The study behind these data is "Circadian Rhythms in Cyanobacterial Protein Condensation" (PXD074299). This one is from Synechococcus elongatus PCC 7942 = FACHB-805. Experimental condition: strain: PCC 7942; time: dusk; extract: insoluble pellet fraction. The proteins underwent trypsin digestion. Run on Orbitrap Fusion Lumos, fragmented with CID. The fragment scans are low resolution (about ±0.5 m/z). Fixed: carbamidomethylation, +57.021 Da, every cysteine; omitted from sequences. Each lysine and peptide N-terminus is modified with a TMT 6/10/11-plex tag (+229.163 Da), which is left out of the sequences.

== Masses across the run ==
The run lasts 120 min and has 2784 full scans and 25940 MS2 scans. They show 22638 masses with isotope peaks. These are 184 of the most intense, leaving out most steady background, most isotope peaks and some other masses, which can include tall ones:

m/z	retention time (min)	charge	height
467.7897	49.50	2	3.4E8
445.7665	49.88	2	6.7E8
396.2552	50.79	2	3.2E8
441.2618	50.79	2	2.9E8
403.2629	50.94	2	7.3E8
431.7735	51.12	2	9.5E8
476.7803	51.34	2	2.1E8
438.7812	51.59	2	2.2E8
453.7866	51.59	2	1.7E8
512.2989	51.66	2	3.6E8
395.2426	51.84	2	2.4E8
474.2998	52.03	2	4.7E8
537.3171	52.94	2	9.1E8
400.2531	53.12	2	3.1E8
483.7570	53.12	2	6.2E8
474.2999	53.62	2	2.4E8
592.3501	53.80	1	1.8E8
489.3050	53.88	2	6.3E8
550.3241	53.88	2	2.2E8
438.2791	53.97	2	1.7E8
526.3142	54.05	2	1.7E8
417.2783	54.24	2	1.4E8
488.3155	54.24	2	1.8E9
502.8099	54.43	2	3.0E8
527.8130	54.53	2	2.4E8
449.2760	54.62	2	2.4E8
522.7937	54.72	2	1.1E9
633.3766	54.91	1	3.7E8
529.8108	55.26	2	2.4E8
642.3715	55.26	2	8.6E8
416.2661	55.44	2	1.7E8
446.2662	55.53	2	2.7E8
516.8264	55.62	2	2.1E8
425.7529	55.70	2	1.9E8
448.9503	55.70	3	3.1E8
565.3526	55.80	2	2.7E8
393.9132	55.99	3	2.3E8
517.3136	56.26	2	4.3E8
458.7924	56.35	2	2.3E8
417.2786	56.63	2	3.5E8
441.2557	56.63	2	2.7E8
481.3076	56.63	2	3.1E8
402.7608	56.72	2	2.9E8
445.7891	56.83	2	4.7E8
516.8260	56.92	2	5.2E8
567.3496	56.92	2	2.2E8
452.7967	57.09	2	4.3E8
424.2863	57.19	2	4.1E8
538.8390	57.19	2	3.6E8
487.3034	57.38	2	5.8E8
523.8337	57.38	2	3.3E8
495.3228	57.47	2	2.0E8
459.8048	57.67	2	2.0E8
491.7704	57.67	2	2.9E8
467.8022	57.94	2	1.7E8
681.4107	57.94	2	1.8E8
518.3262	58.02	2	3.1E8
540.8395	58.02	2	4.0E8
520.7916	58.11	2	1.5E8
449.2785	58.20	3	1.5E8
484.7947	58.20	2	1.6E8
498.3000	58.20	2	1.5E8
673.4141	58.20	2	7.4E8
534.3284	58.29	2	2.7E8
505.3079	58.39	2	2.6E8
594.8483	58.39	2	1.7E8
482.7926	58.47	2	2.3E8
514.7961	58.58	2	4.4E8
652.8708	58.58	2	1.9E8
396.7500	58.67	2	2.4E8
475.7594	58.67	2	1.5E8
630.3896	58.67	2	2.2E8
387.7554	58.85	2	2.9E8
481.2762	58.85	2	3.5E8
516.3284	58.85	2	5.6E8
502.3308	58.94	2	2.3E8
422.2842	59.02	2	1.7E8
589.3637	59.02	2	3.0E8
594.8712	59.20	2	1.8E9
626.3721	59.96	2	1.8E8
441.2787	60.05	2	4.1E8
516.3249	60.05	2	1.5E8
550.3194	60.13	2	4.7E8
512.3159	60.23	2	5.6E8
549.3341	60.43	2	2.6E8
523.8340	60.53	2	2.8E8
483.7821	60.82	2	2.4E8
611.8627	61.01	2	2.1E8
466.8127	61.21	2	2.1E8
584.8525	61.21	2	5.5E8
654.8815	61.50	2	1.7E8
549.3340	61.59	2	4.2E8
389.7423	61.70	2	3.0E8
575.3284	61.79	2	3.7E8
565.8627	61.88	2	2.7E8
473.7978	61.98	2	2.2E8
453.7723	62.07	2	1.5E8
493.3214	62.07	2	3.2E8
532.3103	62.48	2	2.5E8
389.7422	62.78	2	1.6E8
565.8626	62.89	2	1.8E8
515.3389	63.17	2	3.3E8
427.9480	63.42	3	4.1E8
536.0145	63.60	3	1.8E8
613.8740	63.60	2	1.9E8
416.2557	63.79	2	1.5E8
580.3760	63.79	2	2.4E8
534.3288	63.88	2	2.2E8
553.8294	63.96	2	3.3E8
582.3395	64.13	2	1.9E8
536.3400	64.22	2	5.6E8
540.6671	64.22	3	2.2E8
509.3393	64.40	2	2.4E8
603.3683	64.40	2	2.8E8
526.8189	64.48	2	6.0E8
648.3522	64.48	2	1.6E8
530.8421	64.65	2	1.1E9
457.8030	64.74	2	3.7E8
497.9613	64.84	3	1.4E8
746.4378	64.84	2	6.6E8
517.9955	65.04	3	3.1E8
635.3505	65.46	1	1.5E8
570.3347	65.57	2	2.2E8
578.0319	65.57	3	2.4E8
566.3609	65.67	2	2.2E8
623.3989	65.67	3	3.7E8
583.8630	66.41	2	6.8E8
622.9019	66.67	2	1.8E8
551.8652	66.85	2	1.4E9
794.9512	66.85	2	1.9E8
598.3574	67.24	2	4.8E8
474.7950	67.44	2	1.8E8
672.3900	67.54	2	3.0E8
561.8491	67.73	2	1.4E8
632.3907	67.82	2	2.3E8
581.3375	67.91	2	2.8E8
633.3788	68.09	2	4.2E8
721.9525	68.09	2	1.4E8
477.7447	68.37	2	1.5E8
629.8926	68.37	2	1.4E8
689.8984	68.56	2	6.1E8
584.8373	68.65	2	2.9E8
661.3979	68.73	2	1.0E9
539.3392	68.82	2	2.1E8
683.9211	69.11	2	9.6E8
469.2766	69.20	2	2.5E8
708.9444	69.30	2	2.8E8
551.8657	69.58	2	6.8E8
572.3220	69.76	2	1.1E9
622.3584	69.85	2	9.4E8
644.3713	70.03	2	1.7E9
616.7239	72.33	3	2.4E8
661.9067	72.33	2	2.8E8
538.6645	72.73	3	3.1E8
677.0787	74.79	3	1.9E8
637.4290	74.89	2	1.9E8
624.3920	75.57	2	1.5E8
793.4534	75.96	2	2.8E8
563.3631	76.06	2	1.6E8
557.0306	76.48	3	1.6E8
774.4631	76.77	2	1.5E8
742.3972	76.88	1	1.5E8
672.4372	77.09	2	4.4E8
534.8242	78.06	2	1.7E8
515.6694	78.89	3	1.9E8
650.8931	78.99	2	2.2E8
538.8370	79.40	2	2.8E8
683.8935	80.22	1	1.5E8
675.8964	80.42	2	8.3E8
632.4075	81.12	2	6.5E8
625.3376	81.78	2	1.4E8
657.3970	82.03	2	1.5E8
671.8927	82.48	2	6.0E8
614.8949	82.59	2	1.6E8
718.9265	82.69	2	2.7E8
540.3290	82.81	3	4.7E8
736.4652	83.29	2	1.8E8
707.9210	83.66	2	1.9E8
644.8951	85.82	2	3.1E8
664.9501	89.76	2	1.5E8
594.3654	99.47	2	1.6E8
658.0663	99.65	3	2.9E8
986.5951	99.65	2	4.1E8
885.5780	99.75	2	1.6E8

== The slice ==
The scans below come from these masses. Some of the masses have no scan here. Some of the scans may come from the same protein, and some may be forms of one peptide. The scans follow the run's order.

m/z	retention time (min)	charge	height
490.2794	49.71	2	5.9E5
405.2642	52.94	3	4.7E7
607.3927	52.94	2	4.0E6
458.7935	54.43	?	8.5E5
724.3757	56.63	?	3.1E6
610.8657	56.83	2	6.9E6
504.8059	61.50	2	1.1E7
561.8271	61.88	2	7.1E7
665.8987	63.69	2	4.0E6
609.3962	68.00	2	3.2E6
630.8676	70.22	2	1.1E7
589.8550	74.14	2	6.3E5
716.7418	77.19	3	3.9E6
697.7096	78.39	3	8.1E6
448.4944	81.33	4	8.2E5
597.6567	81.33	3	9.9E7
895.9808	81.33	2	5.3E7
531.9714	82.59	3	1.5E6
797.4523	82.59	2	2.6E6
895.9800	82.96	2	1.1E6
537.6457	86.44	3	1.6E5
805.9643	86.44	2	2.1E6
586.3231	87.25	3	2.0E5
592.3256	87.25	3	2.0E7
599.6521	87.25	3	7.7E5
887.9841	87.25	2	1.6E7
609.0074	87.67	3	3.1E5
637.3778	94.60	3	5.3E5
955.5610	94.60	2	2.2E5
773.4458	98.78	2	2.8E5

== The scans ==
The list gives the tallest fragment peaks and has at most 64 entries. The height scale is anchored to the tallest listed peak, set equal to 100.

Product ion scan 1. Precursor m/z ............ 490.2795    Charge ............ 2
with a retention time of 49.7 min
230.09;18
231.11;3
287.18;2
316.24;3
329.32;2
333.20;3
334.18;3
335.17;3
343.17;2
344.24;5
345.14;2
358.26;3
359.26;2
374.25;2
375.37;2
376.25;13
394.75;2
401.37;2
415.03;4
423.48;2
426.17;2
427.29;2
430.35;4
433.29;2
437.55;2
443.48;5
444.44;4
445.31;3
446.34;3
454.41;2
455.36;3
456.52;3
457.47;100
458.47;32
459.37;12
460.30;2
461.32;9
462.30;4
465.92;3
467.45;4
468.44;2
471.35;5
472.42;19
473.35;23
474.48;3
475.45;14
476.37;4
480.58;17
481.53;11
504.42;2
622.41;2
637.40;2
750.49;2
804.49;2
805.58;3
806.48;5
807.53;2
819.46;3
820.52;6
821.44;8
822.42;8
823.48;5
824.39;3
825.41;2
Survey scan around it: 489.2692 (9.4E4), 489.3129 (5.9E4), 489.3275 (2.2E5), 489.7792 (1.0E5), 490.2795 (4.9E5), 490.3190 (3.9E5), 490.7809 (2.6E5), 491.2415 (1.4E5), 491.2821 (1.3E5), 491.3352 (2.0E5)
Interpreted peaks: nothing assigned
Ranking: not identified

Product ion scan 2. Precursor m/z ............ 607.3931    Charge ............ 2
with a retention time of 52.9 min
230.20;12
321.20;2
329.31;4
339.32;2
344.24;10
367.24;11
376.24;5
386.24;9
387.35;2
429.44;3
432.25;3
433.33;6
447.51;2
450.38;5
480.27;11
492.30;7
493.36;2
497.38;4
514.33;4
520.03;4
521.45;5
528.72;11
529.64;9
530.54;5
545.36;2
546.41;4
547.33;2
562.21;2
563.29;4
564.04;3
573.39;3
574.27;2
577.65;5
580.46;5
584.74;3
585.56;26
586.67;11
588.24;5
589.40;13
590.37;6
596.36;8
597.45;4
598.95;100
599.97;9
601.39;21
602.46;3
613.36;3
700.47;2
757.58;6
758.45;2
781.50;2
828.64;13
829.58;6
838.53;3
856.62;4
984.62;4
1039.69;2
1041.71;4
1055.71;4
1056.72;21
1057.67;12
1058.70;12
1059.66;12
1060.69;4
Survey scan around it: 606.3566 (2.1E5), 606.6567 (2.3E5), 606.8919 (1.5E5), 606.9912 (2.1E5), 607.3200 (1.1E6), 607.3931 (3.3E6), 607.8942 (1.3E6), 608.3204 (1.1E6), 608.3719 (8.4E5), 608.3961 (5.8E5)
Interpreted peaks:
y4	601.39
y7	828.64
b1	386.24
b4-NH3	596.36
y2	433.33
y6	757.58
y7 iso1	829.58
y1	376.24
b3-NH3	497.38
b4-NH3 iso1	597.45
b3	514.33
b4	613.36
y4 iso1	602.46
a2	429.44
b7	838.53
y6 iso1	758.45
y5	700.47
b6	781.50
b1 iso1	387.35
Ranking:
1. RAGVPAGK: 99%
Source protein: D-fructose 1,6-bisphosphatase class 2/sedoheptulose 1,7-bisphosphatase (Synpcc7942_0505, Q31QY2)

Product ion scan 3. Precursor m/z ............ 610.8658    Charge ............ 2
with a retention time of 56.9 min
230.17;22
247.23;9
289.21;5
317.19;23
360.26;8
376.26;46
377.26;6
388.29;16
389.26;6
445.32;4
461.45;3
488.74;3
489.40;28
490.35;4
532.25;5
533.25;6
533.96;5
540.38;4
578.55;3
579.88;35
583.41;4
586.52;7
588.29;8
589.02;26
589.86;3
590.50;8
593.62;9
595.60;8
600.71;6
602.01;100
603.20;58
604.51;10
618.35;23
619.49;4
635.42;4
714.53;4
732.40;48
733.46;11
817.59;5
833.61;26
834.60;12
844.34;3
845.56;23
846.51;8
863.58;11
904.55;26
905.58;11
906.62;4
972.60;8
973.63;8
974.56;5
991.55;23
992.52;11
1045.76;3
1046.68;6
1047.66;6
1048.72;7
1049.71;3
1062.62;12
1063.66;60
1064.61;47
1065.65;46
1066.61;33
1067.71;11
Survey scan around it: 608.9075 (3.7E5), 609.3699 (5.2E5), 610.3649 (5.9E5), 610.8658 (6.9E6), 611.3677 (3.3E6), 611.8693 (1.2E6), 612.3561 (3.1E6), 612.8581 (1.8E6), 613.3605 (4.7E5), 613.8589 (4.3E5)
Interpreted peaks:
parent-H2O(2+)	602.01
y4 or b5	732.40
y1	376.26
y2 or b3	489.40
y5	833.61
y6	904.55
b6	845.56
b4	618.35
b1	317.19
b2	388.29
y5 iso1	834.60
y6 iso1	905.58
b6 iso1	846.51
a2	360.26
b2 iso1	389.26
y1 iso1	377.26
a1	289.21
b4 iso1	619.49
a3	461.45
Ranking:
1. SATENLK: 95%
Source protein: D-fructose 1,6-bisphosphatase class 2/sedoheptulose 1,7-bisphosphatase (Synpcc7942_0505, Q31QY2)

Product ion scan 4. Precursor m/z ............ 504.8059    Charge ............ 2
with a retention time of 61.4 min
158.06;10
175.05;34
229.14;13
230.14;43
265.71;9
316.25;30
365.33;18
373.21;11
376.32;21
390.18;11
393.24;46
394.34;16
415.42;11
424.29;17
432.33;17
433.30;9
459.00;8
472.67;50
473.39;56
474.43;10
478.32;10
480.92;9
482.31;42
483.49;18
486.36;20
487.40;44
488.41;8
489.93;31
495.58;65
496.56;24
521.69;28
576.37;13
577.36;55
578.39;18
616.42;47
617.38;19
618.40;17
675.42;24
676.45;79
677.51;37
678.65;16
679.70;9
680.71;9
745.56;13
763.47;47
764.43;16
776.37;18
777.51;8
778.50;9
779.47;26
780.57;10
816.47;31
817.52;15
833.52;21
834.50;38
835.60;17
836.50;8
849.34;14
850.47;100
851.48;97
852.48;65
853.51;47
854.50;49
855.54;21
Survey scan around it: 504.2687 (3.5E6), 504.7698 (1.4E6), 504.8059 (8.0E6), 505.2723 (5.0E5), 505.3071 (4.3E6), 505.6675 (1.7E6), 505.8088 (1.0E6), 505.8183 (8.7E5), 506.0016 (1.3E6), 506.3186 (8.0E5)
Interpreted peaks:
b4	676.45
parent-H2O(2+)	495.58
b3	577.36
y6	616.42
b5	763.47
b1	393.24
b6	834.50
b4 iso1	677.51
y1	175.05
b6-H2O	816.47
y6 iso1	617.38
b3 iso1	578.39
a1	365.33
y4	432.33
b6 iso1	835.60
b1 iso1	394.34
b5 iso1	764.43
b6-H2O iso1	817.52
y2-NH3	229.14
a2	478.32
y1-NH3	158.06
Ranking:
1. YLAVSAR: 98%
Source protein: Photosystem II assembly protein Ycf48 (ycf48, Q31P11)

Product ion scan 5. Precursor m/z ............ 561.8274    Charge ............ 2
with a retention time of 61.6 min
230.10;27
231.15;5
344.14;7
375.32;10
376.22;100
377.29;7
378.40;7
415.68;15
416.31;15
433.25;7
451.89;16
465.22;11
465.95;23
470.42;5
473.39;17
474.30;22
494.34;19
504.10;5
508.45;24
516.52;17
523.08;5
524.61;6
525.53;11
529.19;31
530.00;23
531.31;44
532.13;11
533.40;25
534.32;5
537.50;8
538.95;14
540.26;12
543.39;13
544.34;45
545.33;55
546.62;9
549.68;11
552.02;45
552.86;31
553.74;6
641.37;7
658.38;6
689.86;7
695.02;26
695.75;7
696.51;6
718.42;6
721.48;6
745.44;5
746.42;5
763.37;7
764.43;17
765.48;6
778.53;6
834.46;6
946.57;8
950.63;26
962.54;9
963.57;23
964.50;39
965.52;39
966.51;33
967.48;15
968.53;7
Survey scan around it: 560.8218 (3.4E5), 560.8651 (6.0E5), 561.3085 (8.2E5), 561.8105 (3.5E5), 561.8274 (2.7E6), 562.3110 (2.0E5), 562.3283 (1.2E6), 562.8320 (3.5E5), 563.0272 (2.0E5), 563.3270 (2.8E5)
Interpreted peaks:
b4	544.34
b3	473.39
y4	416.31
b6	778.53
y7	721.48
Ranking:
1. TAAAYALGR: 90%
Source protein: Armadillo:PBS lyase HEAT-like repeat (Synpcc7942_1752, Q31MD7)

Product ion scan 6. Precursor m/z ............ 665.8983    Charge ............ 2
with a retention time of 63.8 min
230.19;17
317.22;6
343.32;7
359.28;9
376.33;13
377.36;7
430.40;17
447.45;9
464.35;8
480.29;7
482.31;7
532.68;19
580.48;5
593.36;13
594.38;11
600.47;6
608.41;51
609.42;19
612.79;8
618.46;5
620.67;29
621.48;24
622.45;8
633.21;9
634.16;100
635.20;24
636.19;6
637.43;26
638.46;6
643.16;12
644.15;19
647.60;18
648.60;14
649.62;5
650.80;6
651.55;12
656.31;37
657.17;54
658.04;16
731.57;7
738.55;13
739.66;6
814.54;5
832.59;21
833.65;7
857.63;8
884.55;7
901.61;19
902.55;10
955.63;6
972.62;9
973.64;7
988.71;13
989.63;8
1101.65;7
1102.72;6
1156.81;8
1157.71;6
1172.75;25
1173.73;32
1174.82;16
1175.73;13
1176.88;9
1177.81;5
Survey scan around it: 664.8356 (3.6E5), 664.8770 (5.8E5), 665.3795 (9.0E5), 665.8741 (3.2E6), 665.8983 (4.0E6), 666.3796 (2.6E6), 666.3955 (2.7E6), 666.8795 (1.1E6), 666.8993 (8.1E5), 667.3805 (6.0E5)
Interpreted peaks:
parent-H2O(2+)	657.17
b6	832.59
y8	901.61
b2	430.40
y9	988.71
y8 iso1	902.55
y9 iso1	989.63
b9	1156.81
b6 iso1	833.65
y4-NH3	482.31
b1	343.32
b5	731.57
y8-NH3	884.55
b9 iso1	1157.71
b4	618.46
Ranking:
1. LSSTLTPVQR: 90%
Source protein: Pilin-like protein (Synpcc7942_2479, Q31KB0)

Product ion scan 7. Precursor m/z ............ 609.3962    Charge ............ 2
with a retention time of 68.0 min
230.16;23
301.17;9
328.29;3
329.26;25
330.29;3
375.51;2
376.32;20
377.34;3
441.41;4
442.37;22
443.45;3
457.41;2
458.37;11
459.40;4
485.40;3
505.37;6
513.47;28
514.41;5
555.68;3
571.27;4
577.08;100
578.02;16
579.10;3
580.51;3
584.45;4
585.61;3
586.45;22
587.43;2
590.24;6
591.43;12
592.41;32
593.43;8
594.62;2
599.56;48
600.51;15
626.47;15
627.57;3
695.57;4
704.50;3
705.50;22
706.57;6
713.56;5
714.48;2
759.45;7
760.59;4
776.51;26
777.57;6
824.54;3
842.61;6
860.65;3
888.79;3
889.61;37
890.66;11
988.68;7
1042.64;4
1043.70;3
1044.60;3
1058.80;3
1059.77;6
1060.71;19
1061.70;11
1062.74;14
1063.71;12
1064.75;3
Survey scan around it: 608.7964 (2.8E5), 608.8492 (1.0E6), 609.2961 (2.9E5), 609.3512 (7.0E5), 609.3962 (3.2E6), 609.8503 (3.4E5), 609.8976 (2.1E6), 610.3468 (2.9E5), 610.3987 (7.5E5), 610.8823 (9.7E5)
Interpreted peaks:
y6	889.61
y3	592.41
b3	513.47
y5	776.51
b1	329.26
y4	705.50
b2	442.37
y1	376.32
b4	626.47
y6 iso1	890.66
a1	301.17
y3 iso1	593.43
y5-NH3	759.45
y5 iso1	777.57
y4 iso1	706.57
y2	505.37
b6	842.61
b3 iso1	514.41
b5	713.56
b5-H2O	695.57
y5-NH3 iso1	760.59
b6-H2O	824.54
b2 iso1	443.45
b4 iso1	627.57
a3	485.40
y1 iso1	377.34
b5 iso1	714.48
Ranking:
1. VLAISEK: 99%
Source protein: D-fructose 1,6-bisphosphatase class 2/sedoheptulose 1,7-bisphosphatase (Synpcc7942_0505, Q31QY2)

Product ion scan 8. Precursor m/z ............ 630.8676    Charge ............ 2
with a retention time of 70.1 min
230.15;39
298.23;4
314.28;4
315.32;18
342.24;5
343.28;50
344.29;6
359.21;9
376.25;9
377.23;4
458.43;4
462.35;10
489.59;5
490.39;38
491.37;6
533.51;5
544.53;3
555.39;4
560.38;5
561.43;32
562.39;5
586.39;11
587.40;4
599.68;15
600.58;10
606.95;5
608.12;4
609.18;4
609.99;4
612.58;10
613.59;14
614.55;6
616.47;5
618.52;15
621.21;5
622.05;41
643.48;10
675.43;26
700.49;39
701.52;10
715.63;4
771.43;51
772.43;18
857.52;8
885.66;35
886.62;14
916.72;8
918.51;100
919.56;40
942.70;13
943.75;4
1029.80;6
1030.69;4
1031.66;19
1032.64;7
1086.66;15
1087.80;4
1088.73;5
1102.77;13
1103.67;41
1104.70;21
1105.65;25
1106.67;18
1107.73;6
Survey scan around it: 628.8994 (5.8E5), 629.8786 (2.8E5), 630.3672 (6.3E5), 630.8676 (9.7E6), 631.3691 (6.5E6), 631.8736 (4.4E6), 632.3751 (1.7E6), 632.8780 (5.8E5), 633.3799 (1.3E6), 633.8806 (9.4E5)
Interpreted peaks:
y10	918.51
y9	771.43
b1	343.28
parent-H2O(2+)	622.05
y10 iso1	919.56
y8	700.49
b2	490.39
b7	885.66
b3	561.43
b5	675.43
a1	315.32
b10	1086.66
b4	618.52
b7 iso1	886.62
b8	942.70
y6	586.39
y7	643.48
y8 iso1	701.52
a2	462.35
y4	376.25
y4-NH3	359.21
b2 iso1	491.37
a3	533.51
b3 iso1	562.39
b10 iso1	1087.80
y6 iso1	587.40
b8 iso1	943.75
Ranking:
1. LFAGGPIGSGR: 99%
Source protein: Cell division inhibitor (SEA0049, Q8GIS3)

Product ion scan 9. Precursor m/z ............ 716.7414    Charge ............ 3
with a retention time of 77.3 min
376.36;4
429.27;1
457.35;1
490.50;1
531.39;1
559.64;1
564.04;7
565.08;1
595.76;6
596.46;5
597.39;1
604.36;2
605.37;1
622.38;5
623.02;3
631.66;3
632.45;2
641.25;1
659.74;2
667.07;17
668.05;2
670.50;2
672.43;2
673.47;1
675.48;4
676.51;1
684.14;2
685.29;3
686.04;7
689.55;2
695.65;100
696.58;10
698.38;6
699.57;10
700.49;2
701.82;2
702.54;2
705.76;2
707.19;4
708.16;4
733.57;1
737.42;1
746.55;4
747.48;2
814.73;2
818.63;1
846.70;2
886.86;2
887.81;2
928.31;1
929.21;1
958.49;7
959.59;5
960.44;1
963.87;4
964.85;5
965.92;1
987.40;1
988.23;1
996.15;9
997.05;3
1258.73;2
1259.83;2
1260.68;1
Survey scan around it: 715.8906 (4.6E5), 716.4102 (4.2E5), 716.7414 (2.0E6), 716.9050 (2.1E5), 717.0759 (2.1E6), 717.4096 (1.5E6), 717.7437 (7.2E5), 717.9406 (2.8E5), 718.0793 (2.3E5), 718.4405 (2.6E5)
Interpreted peaks:
b11-H2O(2+)	699.57
b8	958.49
b8 iso1	959.59
b5	675.48
y1	376.36
b6	746.55
y7(2+)	701.82
b6 iso1	747.48
b5 iso1	676.51
Ranking:
1. GGLFAAPDFYM[Oxidation]KK: 90%
Source protein: D-fructose 1,6-bisphosphatase class 2/sedoheptulose 1,7-bisphosphatase (Synpcc7942_0505, Q31QY2)

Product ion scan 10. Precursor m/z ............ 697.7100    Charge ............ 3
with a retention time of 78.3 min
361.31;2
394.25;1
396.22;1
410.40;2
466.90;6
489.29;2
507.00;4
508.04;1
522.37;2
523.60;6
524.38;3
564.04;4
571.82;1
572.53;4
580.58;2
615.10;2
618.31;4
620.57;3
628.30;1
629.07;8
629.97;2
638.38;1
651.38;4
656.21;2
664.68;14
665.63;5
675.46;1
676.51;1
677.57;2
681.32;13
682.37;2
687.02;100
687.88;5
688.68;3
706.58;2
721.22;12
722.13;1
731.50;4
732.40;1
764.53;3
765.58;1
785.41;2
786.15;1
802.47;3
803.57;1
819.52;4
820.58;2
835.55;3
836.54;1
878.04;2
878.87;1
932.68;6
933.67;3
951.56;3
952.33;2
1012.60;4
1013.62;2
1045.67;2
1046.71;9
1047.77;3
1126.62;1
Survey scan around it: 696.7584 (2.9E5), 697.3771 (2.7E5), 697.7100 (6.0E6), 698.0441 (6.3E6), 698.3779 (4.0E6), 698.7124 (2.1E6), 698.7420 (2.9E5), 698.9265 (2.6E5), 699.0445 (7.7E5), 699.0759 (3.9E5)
Interpreted peaks:
b4-NH3	681.32
b10(2+)	721.22
b6(2+)	507.00
y5	651.38
b6	1012.60
b11(2+)	764.53
b4-NH3 iso1	682.37
b6 iso1	1013.62
Ranking:
1. ALQRWQLDEASLFER: 25%
2. another sequence or form: 75%
Source protein: DUF3288 domain-containing protein (Synpcc7942_2320, Q31KR9), if the peptide is right

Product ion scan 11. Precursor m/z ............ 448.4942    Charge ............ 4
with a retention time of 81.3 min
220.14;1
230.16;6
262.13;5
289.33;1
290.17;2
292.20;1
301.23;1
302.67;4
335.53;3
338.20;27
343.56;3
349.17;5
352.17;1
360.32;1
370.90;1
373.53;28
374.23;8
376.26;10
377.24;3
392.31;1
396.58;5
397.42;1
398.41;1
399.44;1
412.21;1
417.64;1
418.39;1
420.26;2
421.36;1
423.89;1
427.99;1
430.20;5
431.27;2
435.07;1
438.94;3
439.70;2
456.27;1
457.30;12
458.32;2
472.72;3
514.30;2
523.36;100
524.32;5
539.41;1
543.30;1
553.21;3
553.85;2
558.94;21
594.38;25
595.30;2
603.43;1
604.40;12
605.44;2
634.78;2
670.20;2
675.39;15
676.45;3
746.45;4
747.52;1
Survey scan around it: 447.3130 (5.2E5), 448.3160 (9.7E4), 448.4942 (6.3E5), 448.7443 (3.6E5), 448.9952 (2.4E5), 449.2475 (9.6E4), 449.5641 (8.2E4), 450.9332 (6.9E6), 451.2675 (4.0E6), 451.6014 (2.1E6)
Relative to scan 9, this peptide measures about 357.25 Da lighter. Recurring here: that scan's b5, b6 and y1.
Interpreted peaks:
y2	523.36
b6(2+)	373.53
b5(2+)	338.20
y8(2+)	594.38
y7(2+)	558.94
b5	675.39
b3	457.30
b4	604.40
y1	376.26
y2(2+)	262.13
y2 iso1	524.32
b6	746.45
b5 iso1	676.45
y1 iso1	377.24
b9(2+)	553.21
b4 iso1	605.44
b3 iso1	458.32
b6 iso1	747.52
Ranking:
1. GGLFAAPDFYM[Oxidation]K: 99%
Source protein: D-fructose 1,6-bisphosphatase class 2/sedoheptulose 1,7-bisphosphatase (Synpcc7942_0505, Q31QY2)

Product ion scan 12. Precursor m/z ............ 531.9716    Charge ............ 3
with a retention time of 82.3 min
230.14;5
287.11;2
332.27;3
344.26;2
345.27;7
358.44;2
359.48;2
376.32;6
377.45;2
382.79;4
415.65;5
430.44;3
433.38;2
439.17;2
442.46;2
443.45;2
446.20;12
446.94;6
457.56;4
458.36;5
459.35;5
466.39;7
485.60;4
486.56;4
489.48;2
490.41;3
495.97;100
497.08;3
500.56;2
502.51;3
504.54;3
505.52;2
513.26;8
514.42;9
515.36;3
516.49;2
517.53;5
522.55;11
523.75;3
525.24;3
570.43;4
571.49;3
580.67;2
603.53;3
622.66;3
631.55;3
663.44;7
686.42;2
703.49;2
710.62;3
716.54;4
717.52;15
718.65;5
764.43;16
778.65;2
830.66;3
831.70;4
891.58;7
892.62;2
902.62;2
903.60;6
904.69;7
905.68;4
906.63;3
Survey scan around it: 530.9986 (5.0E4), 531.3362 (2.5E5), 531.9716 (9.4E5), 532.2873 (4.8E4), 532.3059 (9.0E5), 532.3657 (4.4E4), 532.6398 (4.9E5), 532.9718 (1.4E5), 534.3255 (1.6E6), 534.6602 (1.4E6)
Interpreted peaks:
y7	764.43
b4	717.52
y9(2+)	513.26
y6	663.44
b4 iso1	718.65
b3	570.43
y7(2+)	382.79
y6(2+)	332.27
b5	830.66
b2	442.46
Ranking:
1. LVQFITGM[Oxidation]GNIR: 99%
Source protein: Asparagine--tRNA ligase (asnS, Q31Q07)

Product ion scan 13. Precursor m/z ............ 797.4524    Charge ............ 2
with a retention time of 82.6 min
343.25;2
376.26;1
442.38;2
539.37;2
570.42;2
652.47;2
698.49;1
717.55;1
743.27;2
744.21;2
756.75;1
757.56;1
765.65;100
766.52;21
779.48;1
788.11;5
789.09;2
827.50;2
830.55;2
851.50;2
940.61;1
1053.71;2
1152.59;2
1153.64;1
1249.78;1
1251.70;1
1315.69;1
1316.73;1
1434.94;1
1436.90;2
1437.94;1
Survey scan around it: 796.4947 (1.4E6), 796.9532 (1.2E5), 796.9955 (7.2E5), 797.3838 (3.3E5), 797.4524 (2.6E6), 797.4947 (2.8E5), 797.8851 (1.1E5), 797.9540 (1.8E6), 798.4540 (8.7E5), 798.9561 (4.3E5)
Interpreted peaks:
b1	343.25
b2	442.38
b3	570.42
Ranking:
1. LVQFITGM[Oxidation]GNIR: 90%
Source protein: Asparagine--tRNA ligase (asnS, Q31Q07)

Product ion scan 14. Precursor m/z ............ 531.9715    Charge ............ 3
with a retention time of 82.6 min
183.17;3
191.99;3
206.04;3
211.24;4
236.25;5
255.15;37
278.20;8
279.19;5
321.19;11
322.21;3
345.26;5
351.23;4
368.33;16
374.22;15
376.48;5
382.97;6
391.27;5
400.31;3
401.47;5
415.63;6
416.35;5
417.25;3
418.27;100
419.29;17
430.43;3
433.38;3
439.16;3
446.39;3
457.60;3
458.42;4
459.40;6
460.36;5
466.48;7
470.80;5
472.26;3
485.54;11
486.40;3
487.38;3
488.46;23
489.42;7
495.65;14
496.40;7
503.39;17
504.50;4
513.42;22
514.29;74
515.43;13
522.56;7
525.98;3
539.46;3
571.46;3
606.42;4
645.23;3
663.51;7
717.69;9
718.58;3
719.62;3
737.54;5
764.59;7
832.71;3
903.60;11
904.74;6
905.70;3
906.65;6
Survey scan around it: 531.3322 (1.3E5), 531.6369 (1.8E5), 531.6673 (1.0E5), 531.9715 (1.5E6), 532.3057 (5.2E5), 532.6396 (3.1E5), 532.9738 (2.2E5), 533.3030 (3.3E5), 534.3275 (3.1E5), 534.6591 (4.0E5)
The same precursor as scan 12 and at about the same time. Recurring here: scan 12's b4, y6, y7 and y7(2+).
Interpreted peaks:
b4	717.69
y7	764.59
y6	663.51
y7(2+)	382.97
y4	459.40
y5	606.42
b4 iso1	718.58
Ranking:
1. LVQFITGM[Oxidation]GNIR: 90%
Source protein: Asparagine--tRNA ligase (asnS, Q31Q07)

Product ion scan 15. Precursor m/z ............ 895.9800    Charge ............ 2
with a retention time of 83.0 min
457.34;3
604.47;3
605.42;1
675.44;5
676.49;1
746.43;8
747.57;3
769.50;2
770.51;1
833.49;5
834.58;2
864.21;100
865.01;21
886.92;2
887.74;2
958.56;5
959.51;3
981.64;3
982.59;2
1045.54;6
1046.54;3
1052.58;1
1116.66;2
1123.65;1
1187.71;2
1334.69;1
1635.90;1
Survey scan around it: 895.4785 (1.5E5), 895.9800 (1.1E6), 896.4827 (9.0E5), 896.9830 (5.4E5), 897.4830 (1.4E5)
Same neutral mass as scan 11, in a different charge state, but 2 min later. Shared peaks include that scan's b3, b4, b5 and b6.
Interpreted peaks:
b6	746.43
y6	1045.54
b8	958.56
b5	675.44
y4	833.49
b4	604.47
y6 iso1	1046.54
b6 iso1	747.57
b3	457.34
b8 iso1	959.51
y7	1116.66
parent-NH3(2+)	887.74
y4 iso1	834.58
b5 iso1	676.49
y9	1334.69
b4 iso1	605.42
Ranking:
1. GGLFAAPDFYM[Oxidation]K: 90%
Source protein: D-fructose 1,6-bisphosphatase class 2/sedoheptulose 1,7-bisphosphatase (Synpcc7942_0505, Q31QY2)

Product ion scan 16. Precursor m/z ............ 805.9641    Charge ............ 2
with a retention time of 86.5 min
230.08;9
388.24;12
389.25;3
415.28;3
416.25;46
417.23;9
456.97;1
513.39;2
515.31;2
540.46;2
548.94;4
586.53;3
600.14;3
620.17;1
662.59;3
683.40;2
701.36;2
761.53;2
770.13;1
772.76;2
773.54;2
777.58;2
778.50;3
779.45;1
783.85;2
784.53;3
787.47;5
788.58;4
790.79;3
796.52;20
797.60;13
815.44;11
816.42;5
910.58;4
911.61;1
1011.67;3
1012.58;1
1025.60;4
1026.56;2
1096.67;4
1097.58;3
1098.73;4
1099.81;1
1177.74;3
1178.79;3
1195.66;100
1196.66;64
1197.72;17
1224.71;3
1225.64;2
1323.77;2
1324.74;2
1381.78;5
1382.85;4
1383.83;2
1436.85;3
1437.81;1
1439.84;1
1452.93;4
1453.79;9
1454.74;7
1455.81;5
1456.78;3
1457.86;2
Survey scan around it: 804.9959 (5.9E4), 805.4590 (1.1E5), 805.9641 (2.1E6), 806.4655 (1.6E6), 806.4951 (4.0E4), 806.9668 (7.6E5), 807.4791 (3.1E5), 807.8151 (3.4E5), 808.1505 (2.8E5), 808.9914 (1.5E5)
Interpreted peaks:
y11	1195.66
y11 iso1	1196.66
b1	416.25
y7	796.52
y7 iso1	797.60
a1	388.24
b5	815.44
b1 iso1	417.23
b5 iso1	816.42
a5	787.47
y8	910.58
y10	1098.73
b8	1096.67
b7	1025.60
y11-H2O	1177.74
b11	1436.85
b9	1224.71
b8 iso1	1097.58
y9	1011.67
y7-H2O	778.50
y5	586.53
b10	1323.77
b2	513.39
b4	701.36
b10 iso1	1324.74
b4-H2O	683.40
b7 iso1	1026.56
b9 iso1	1225.64
y4	515.31
y8 iso1	911.61
b11 iso1	1437.81
y9 iso1	1012.58
y10 iso1	1099.81
Ranking:
1. WPSTNPLAQVLR: 99%
Source protein: Carotene isomerase (Synpcc7942_1723, Q31MG6)

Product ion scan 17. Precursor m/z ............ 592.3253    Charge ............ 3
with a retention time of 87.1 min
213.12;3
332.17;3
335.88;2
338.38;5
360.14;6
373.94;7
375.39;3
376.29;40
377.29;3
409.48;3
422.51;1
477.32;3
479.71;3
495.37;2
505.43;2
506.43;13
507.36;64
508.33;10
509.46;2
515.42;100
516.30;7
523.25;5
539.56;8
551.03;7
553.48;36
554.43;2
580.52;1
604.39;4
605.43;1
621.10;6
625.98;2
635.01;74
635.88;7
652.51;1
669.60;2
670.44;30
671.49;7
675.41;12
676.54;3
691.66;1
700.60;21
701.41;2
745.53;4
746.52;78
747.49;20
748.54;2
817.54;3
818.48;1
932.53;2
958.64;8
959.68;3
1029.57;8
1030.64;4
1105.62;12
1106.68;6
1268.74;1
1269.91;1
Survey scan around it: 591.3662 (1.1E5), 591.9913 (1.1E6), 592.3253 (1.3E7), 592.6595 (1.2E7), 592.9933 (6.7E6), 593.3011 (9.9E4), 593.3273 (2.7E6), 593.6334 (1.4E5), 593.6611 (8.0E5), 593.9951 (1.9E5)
Against scan 15, the neutral mass is about 15.99 Da lighter. The peaks in common include that scan's b4, b5, b6 and b8. Moved by the same mass: scan 15's y4 to 817.54, y6 to 1029.57.
Interpreted peaks:
y6(2+)	515.42
b6	746.52
b10(2+)	635.01
y2	507.36
y1	376.29
b9(2+)	553.48
y3	670.44
b11(2+)	700.60
b6 iso1	747.49
y6-H2O(2+)	506.43
b5	675.41
b9	1105.62
y2 iso1	508.33
y6	1029.57
b8	958.64
y7(2+)	551.03
b6(2+)	373.94
y3 iso1	671.49
b9 iso1	1106.68
y6 iso1	1030.64
b4	604.39
y1 iso1	377.29
b5 iso1	676.54
y4(2+)	409.48
b8 iso1	959.68
y4	817.54
b8(2+)	479.71
y3(2+)	335.88
y5	932.53
b10	1268.74
b4 iso1	605.43
y4 iso1	818.48
b10 iso1	1269.91
Ranking:
1. GGLFAAPDFYMK: 99%
Source protein: D-fructose 1,6-bisphosphatase class 2/sedoheptulose 1,7-bisphosphatase (Synpcc7942_0505, Q31QY2)

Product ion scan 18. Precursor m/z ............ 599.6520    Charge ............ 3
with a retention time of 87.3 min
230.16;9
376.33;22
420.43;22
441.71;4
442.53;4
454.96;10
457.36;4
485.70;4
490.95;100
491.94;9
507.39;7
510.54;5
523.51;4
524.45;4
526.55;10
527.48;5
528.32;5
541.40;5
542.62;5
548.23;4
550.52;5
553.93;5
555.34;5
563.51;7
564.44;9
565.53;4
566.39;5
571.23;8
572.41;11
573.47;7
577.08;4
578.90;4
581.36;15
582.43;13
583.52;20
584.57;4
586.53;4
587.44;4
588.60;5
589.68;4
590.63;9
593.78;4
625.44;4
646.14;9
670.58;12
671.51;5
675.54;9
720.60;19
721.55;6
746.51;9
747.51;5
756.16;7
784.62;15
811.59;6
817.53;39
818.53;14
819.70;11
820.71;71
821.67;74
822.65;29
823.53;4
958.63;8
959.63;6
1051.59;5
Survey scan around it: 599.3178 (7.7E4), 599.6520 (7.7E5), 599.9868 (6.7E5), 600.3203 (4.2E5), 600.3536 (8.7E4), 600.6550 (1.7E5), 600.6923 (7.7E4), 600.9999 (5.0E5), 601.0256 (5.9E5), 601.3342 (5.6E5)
Interpreted peaks:
b8(2+)	490.95
y4	817.53
y1	376.33
y4 iso1	818.53
y3	670.58
y6(2+)	526.55
b5	675.54
b9(2+)	564.44
b6	746.51
b10(2+)	646.14
y11(2+)	756.16
y2	507.39
y3 iso1	671.51
y6	1051.59
b6 iso1	747.51
b3	457.36
Ranking:
1. GGLFAAPDFYMK with a sodium ion in place of a proton (+21.982 Da); the site is not settled: 40%
2. another sequence or form: 60%
Source protein: D-fructose 1,6-bisphosphatase class 2/sedoheptulose 1,7-bisphosphatase (Synpcc7942_0505, Q31QY2), if the peptide is right

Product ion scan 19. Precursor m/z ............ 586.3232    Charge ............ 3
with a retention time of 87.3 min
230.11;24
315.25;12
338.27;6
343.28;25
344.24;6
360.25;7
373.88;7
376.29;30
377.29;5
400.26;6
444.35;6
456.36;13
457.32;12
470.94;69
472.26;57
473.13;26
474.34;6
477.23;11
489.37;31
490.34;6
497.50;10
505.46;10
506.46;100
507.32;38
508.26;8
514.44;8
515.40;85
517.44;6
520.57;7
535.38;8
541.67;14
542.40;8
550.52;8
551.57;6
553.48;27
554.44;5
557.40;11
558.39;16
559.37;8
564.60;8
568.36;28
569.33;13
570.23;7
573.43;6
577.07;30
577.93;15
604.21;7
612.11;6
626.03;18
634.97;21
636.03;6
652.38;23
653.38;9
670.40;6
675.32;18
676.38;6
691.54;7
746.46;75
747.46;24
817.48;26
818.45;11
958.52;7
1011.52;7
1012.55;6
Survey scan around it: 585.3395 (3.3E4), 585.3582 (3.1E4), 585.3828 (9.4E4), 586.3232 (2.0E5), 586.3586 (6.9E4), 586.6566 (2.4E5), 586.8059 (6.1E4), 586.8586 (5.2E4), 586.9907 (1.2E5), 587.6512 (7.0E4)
Compared with scan 17, this peptide measures about 18.01 Da lighter. Shared peaks include that scan's b5, b6, b6(2+), y1, y2, y3 and y4. Shifted by that mass, divided by the ion's charge: that scan's b8(2+) to 470.94, b10(2+) to 626.03, b11(2+) to 691.54, y6 to 1011.52, y6(2+) to 506.46.
Interpreted peaks:
y6(2+)	506.46
b6	746.46
b8(2+)	470.94
y2	507.32
y2-H2O	489.37
y1	376.29
y8-H2O(2+)	568.36
y4	817.48
b6 iso1	747.46
y3-H2O	652.38
b5	675.32
b10(2+)	626.03
y7(2+)	541.67
y4 iso1	818.45
y6-H2O(2+)	497.50
y2 iso1	508.26
b9-H2O(2+)	535.38
b6(2+)	373.88
b11(2+)	691.54
y6	1011.52
b5 iso1	676.38
y3	670.40
y1 iso1	377.29
Ranking:
1. GGLFAAPD[Dehydrated]FYMK: 85%
2. another sequence or form: 15%
Source protein: D-fructose 1,6-bisphosphatase class 2/sedoheptulose 1,7-bisphosphatase (Synpcc7942_0505, Q31QY2)

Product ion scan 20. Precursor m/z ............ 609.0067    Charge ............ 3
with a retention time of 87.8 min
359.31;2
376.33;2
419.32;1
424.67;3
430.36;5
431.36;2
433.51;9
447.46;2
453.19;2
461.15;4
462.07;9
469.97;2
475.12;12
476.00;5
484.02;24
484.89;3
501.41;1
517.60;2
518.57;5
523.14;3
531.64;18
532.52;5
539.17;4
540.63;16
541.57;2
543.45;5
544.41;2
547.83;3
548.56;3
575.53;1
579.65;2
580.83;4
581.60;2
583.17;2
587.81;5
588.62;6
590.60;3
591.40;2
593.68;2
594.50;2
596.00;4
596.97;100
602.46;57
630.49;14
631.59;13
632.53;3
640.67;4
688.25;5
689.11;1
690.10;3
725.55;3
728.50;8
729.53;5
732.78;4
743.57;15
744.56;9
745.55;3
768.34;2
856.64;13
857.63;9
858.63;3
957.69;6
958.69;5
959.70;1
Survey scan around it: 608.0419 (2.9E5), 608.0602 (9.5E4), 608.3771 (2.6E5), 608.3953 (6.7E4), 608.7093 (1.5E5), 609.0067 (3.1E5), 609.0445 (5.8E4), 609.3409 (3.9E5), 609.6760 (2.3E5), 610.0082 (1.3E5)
Interpreted peaks:
y1	376.33
y3	594.50
Ranking:
1. DFLIWANAAM[Oxidation]AK: 50%
2. VDVFWCTGAIAK: 10%
3. another sequence or form: 40%
Source protein: Lysine decarboxylase (Synpcc7942_2520, Q31K69), if the peptide is right

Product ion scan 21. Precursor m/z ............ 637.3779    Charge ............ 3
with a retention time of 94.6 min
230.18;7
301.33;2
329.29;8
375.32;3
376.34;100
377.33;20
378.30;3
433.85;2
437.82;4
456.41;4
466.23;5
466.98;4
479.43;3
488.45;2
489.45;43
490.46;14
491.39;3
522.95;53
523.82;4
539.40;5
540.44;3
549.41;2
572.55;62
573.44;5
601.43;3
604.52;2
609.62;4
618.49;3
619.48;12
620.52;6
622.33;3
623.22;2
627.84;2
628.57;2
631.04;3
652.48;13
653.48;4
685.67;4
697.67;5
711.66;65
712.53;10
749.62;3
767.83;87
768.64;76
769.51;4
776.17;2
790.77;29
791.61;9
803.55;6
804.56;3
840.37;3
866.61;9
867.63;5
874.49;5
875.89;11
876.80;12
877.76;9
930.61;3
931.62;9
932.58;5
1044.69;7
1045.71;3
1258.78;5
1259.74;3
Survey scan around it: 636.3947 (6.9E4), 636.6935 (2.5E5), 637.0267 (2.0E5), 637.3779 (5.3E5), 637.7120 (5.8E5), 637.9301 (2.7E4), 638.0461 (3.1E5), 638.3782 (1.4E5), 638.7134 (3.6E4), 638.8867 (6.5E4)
Interpreted peaks:
y1	376.34
b14(2+)	767.83
b13(2+)	711.66
b11(2+)	572.55
b10(2+)	522.95
y2	489.45
y1 iso1	377.33
y2 iso1	490.46
y3	652.48
a5	619.48
b9	931.62
y5	866.61
b1	329.29
b10	1044.69
b7	803.55
b12	1258.78
b8	874.49
y5 iso1	867.63
b9 iso1	932.58
y3 iso1	653.48
b8(2+)	437.82
b7 iso1	804.56
b10 iso1	1045.71
b12 iso1	1259.74
y5(2+)	433.85
a1	301.33
Ranking:
1. VGGFGGVAGLVDYLK: 99%
Source protein: Precorrin-6A reductase (Synpcc7942_0021, Q31SB6)

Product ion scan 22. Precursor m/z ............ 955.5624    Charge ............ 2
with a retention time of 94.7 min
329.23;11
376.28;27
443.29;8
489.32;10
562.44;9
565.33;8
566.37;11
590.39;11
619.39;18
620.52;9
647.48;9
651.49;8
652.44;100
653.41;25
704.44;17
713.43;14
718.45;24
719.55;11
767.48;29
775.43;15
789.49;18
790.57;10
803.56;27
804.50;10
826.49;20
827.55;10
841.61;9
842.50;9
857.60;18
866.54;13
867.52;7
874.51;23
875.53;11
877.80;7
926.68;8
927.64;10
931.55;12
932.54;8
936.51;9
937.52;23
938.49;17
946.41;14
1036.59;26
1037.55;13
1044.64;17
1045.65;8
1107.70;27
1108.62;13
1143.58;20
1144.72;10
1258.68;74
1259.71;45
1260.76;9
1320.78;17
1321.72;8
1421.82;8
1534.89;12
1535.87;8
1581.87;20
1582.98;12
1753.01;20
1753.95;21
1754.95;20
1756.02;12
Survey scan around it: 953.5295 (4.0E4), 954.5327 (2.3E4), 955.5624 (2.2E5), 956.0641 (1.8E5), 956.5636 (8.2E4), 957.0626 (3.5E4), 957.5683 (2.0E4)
The same neutral mass as scan 21, in a different charge state and at about the same time. Shared peaks include scan 21's b8, b9, b10, b12, y1, y2, y3 and y5.
Interpreted peaks:
y3	652.44
b12	1258.68
b12 iso1	1259.71
y4	767.48
y1	376.28
b7	803.56
y8	1107.70
y7	1036.59
y3 iso1	653.41
b8	874.51
y14	1581.87
b11	1143.58
a5	619.39
b6	704.44
b10	1044.64
y11	1320.78
a7	775.43
parent-H2O(2+)	946.41
y5	866.54
y7 iso1	1037.55
y8 iso1	1108.62
b9	931.55
b14	1534.89
y14 iso1	1582.98
b4	590.39
b1	329.23
b8 iso1	875.53
b7 iso1	804.50
y2	489.32
b11 iso1	1144.72
a4	562.44
b5	647.48
b10 iso1	1045.65
b14 iso1	1535.87
b9 iso1	932.54
y11 iso1	1321.72
b3	443.29
b13	1421.82
y5 iso1	867.52
Ranking:
1. VGGFGGVAGLVDYLK: 99%
Source protein: Precorrin-6A reductase (Synpcc7942_0021, Q31SB6)

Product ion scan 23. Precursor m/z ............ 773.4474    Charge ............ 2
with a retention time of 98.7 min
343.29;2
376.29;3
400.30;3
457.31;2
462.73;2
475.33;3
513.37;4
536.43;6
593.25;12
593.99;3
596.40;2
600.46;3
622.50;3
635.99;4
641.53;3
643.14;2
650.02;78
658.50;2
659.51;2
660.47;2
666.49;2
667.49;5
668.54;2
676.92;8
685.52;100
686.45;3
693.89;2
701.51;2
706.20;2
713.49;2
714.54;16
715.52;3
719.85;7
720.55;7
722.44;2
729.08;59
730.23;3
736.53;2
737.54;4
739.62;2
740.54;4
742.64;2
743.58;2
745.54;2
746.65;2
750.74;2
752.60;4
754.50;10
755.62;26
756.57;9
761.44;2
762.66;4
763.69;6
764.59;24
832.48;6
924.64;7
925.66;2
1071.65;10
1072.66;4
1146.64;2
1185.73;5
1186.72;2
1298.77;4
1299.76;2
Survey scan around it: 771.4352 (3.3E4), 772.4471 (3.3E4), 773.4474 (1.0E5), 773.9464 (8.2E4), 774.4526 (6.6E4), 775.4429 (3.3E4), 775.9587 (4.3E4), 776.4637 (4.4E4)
Interpreted peaks: nothing assigned
Ranking: no reliable match

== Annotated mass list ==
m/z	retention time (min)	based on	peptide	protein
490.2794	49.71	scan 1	unlabelled	-
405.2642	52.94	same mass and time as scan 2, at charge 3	RAGVPAGK	Synpcc7942_0505
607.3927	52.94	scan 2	RAGVPAGK	Synpcc7942_0505
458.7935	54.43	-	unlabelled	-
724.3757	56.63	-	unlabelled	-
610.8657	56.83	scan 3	SATENLK	Synpcc7942_0505
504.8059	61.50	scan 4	YLAVSAR	ycf48
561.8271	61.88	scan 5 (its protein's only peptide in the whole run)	TAAAYALGR	Armadillo:PBS lyase HEAT-like repeat (Q31MD7) (rests on one peptide)
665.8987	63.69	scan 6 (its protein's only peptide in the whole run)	LSSTLTPVQR	Pilin-like protein (Q31KB0) (rests on one peptide)
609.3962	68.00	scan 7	VLAISEK	Synpcc7942_0505
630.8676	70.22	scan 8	LFAGGPIGSGR	Cell division inhibitor (Q8GIS3)
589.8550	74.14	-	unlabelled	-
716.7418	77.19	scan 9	GGLFAAPDFYM[Oxidation]KK	Synpcc7942_0505
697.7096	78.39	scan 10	ALQRWQLDEASLFER (only a guess)	DUF3288 domain-containing protein (Q31KR9), if the peptide is right
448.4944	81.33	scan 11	GGLFAAPDFYM[Oxidation]K	Synpcc7942_0505
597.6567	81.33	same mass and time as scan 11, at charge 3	GGLFAAPDFYM[Oxidation]K	Synpcc7942_0505
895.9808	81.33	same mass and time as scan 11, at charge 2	GGLFAAPDFYM[Oxidation]K	Synpcc7942_0505
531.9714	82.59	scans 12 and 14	LVQFITGM[Oxidation]GNIR	asnS
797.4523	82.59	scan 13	LVQFITGM[Oxidation]GNIR	asnS
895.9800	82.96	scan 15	GGLFAAPDFYM[Oxidation]K	Synpcc7942_0505
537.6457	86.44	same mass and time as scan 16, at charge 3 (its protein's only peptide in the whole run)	WPSTNPLAQVLR	Carotene isomerase (Q31MG6) (rests on one peptide)
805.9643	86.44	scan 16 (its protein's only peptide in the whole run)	WPSTNPLAQVLR	Carotene isomerase (Q31MG6) (rests on one peptide)
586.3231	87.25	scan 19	GGLFAAPD[Dehydrated]FYMK	Synpcc7942_0505
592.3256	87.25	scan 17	GGLFAAPDFYMK	Synpcc7942_0505
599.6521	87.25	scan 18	GGLFAAPDFYMK with a sodium ion in place of a proton (+21.982 Da) (unlocalised) (only a guess)	Synpcc7942_0505, if the peptide is right
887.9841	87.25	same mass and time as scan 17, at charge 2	GGLFAAPDFYMK	Synpcc7942_0505
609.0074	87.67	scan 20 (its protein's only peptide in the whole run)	DFLIWANAAM[Oxidation]AK (uncertain)	Lysine decarboxylase (Q31K69), if the peptide is right (rests on one peptide)
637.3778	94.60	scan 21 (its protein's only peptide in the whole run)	VGGFGGVAGLVDYLK	Precorrin-6A reductase (Q31SB6) (rests on one peptide)
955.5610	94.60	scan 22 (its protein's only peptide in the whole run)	VGGFGGVAGLVDYLK	Precorrin-6A reductase (Q31SB6) (rests on one peptide)
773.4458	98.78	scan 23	unlabelled	-

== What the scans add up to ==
- Scans 2, 3, 7, 9, 11, 15, 17 and 19: 5 peptides of D-fructose 1,6-bisphosphatase class 2/sedoheptulose 1,7-bisphosphatase (Synpcc7942_0505, Q31QY2). These scans cover residues 81-88, 115-134 and 150-156 of its 345 residues. Scan 18 may belong here too.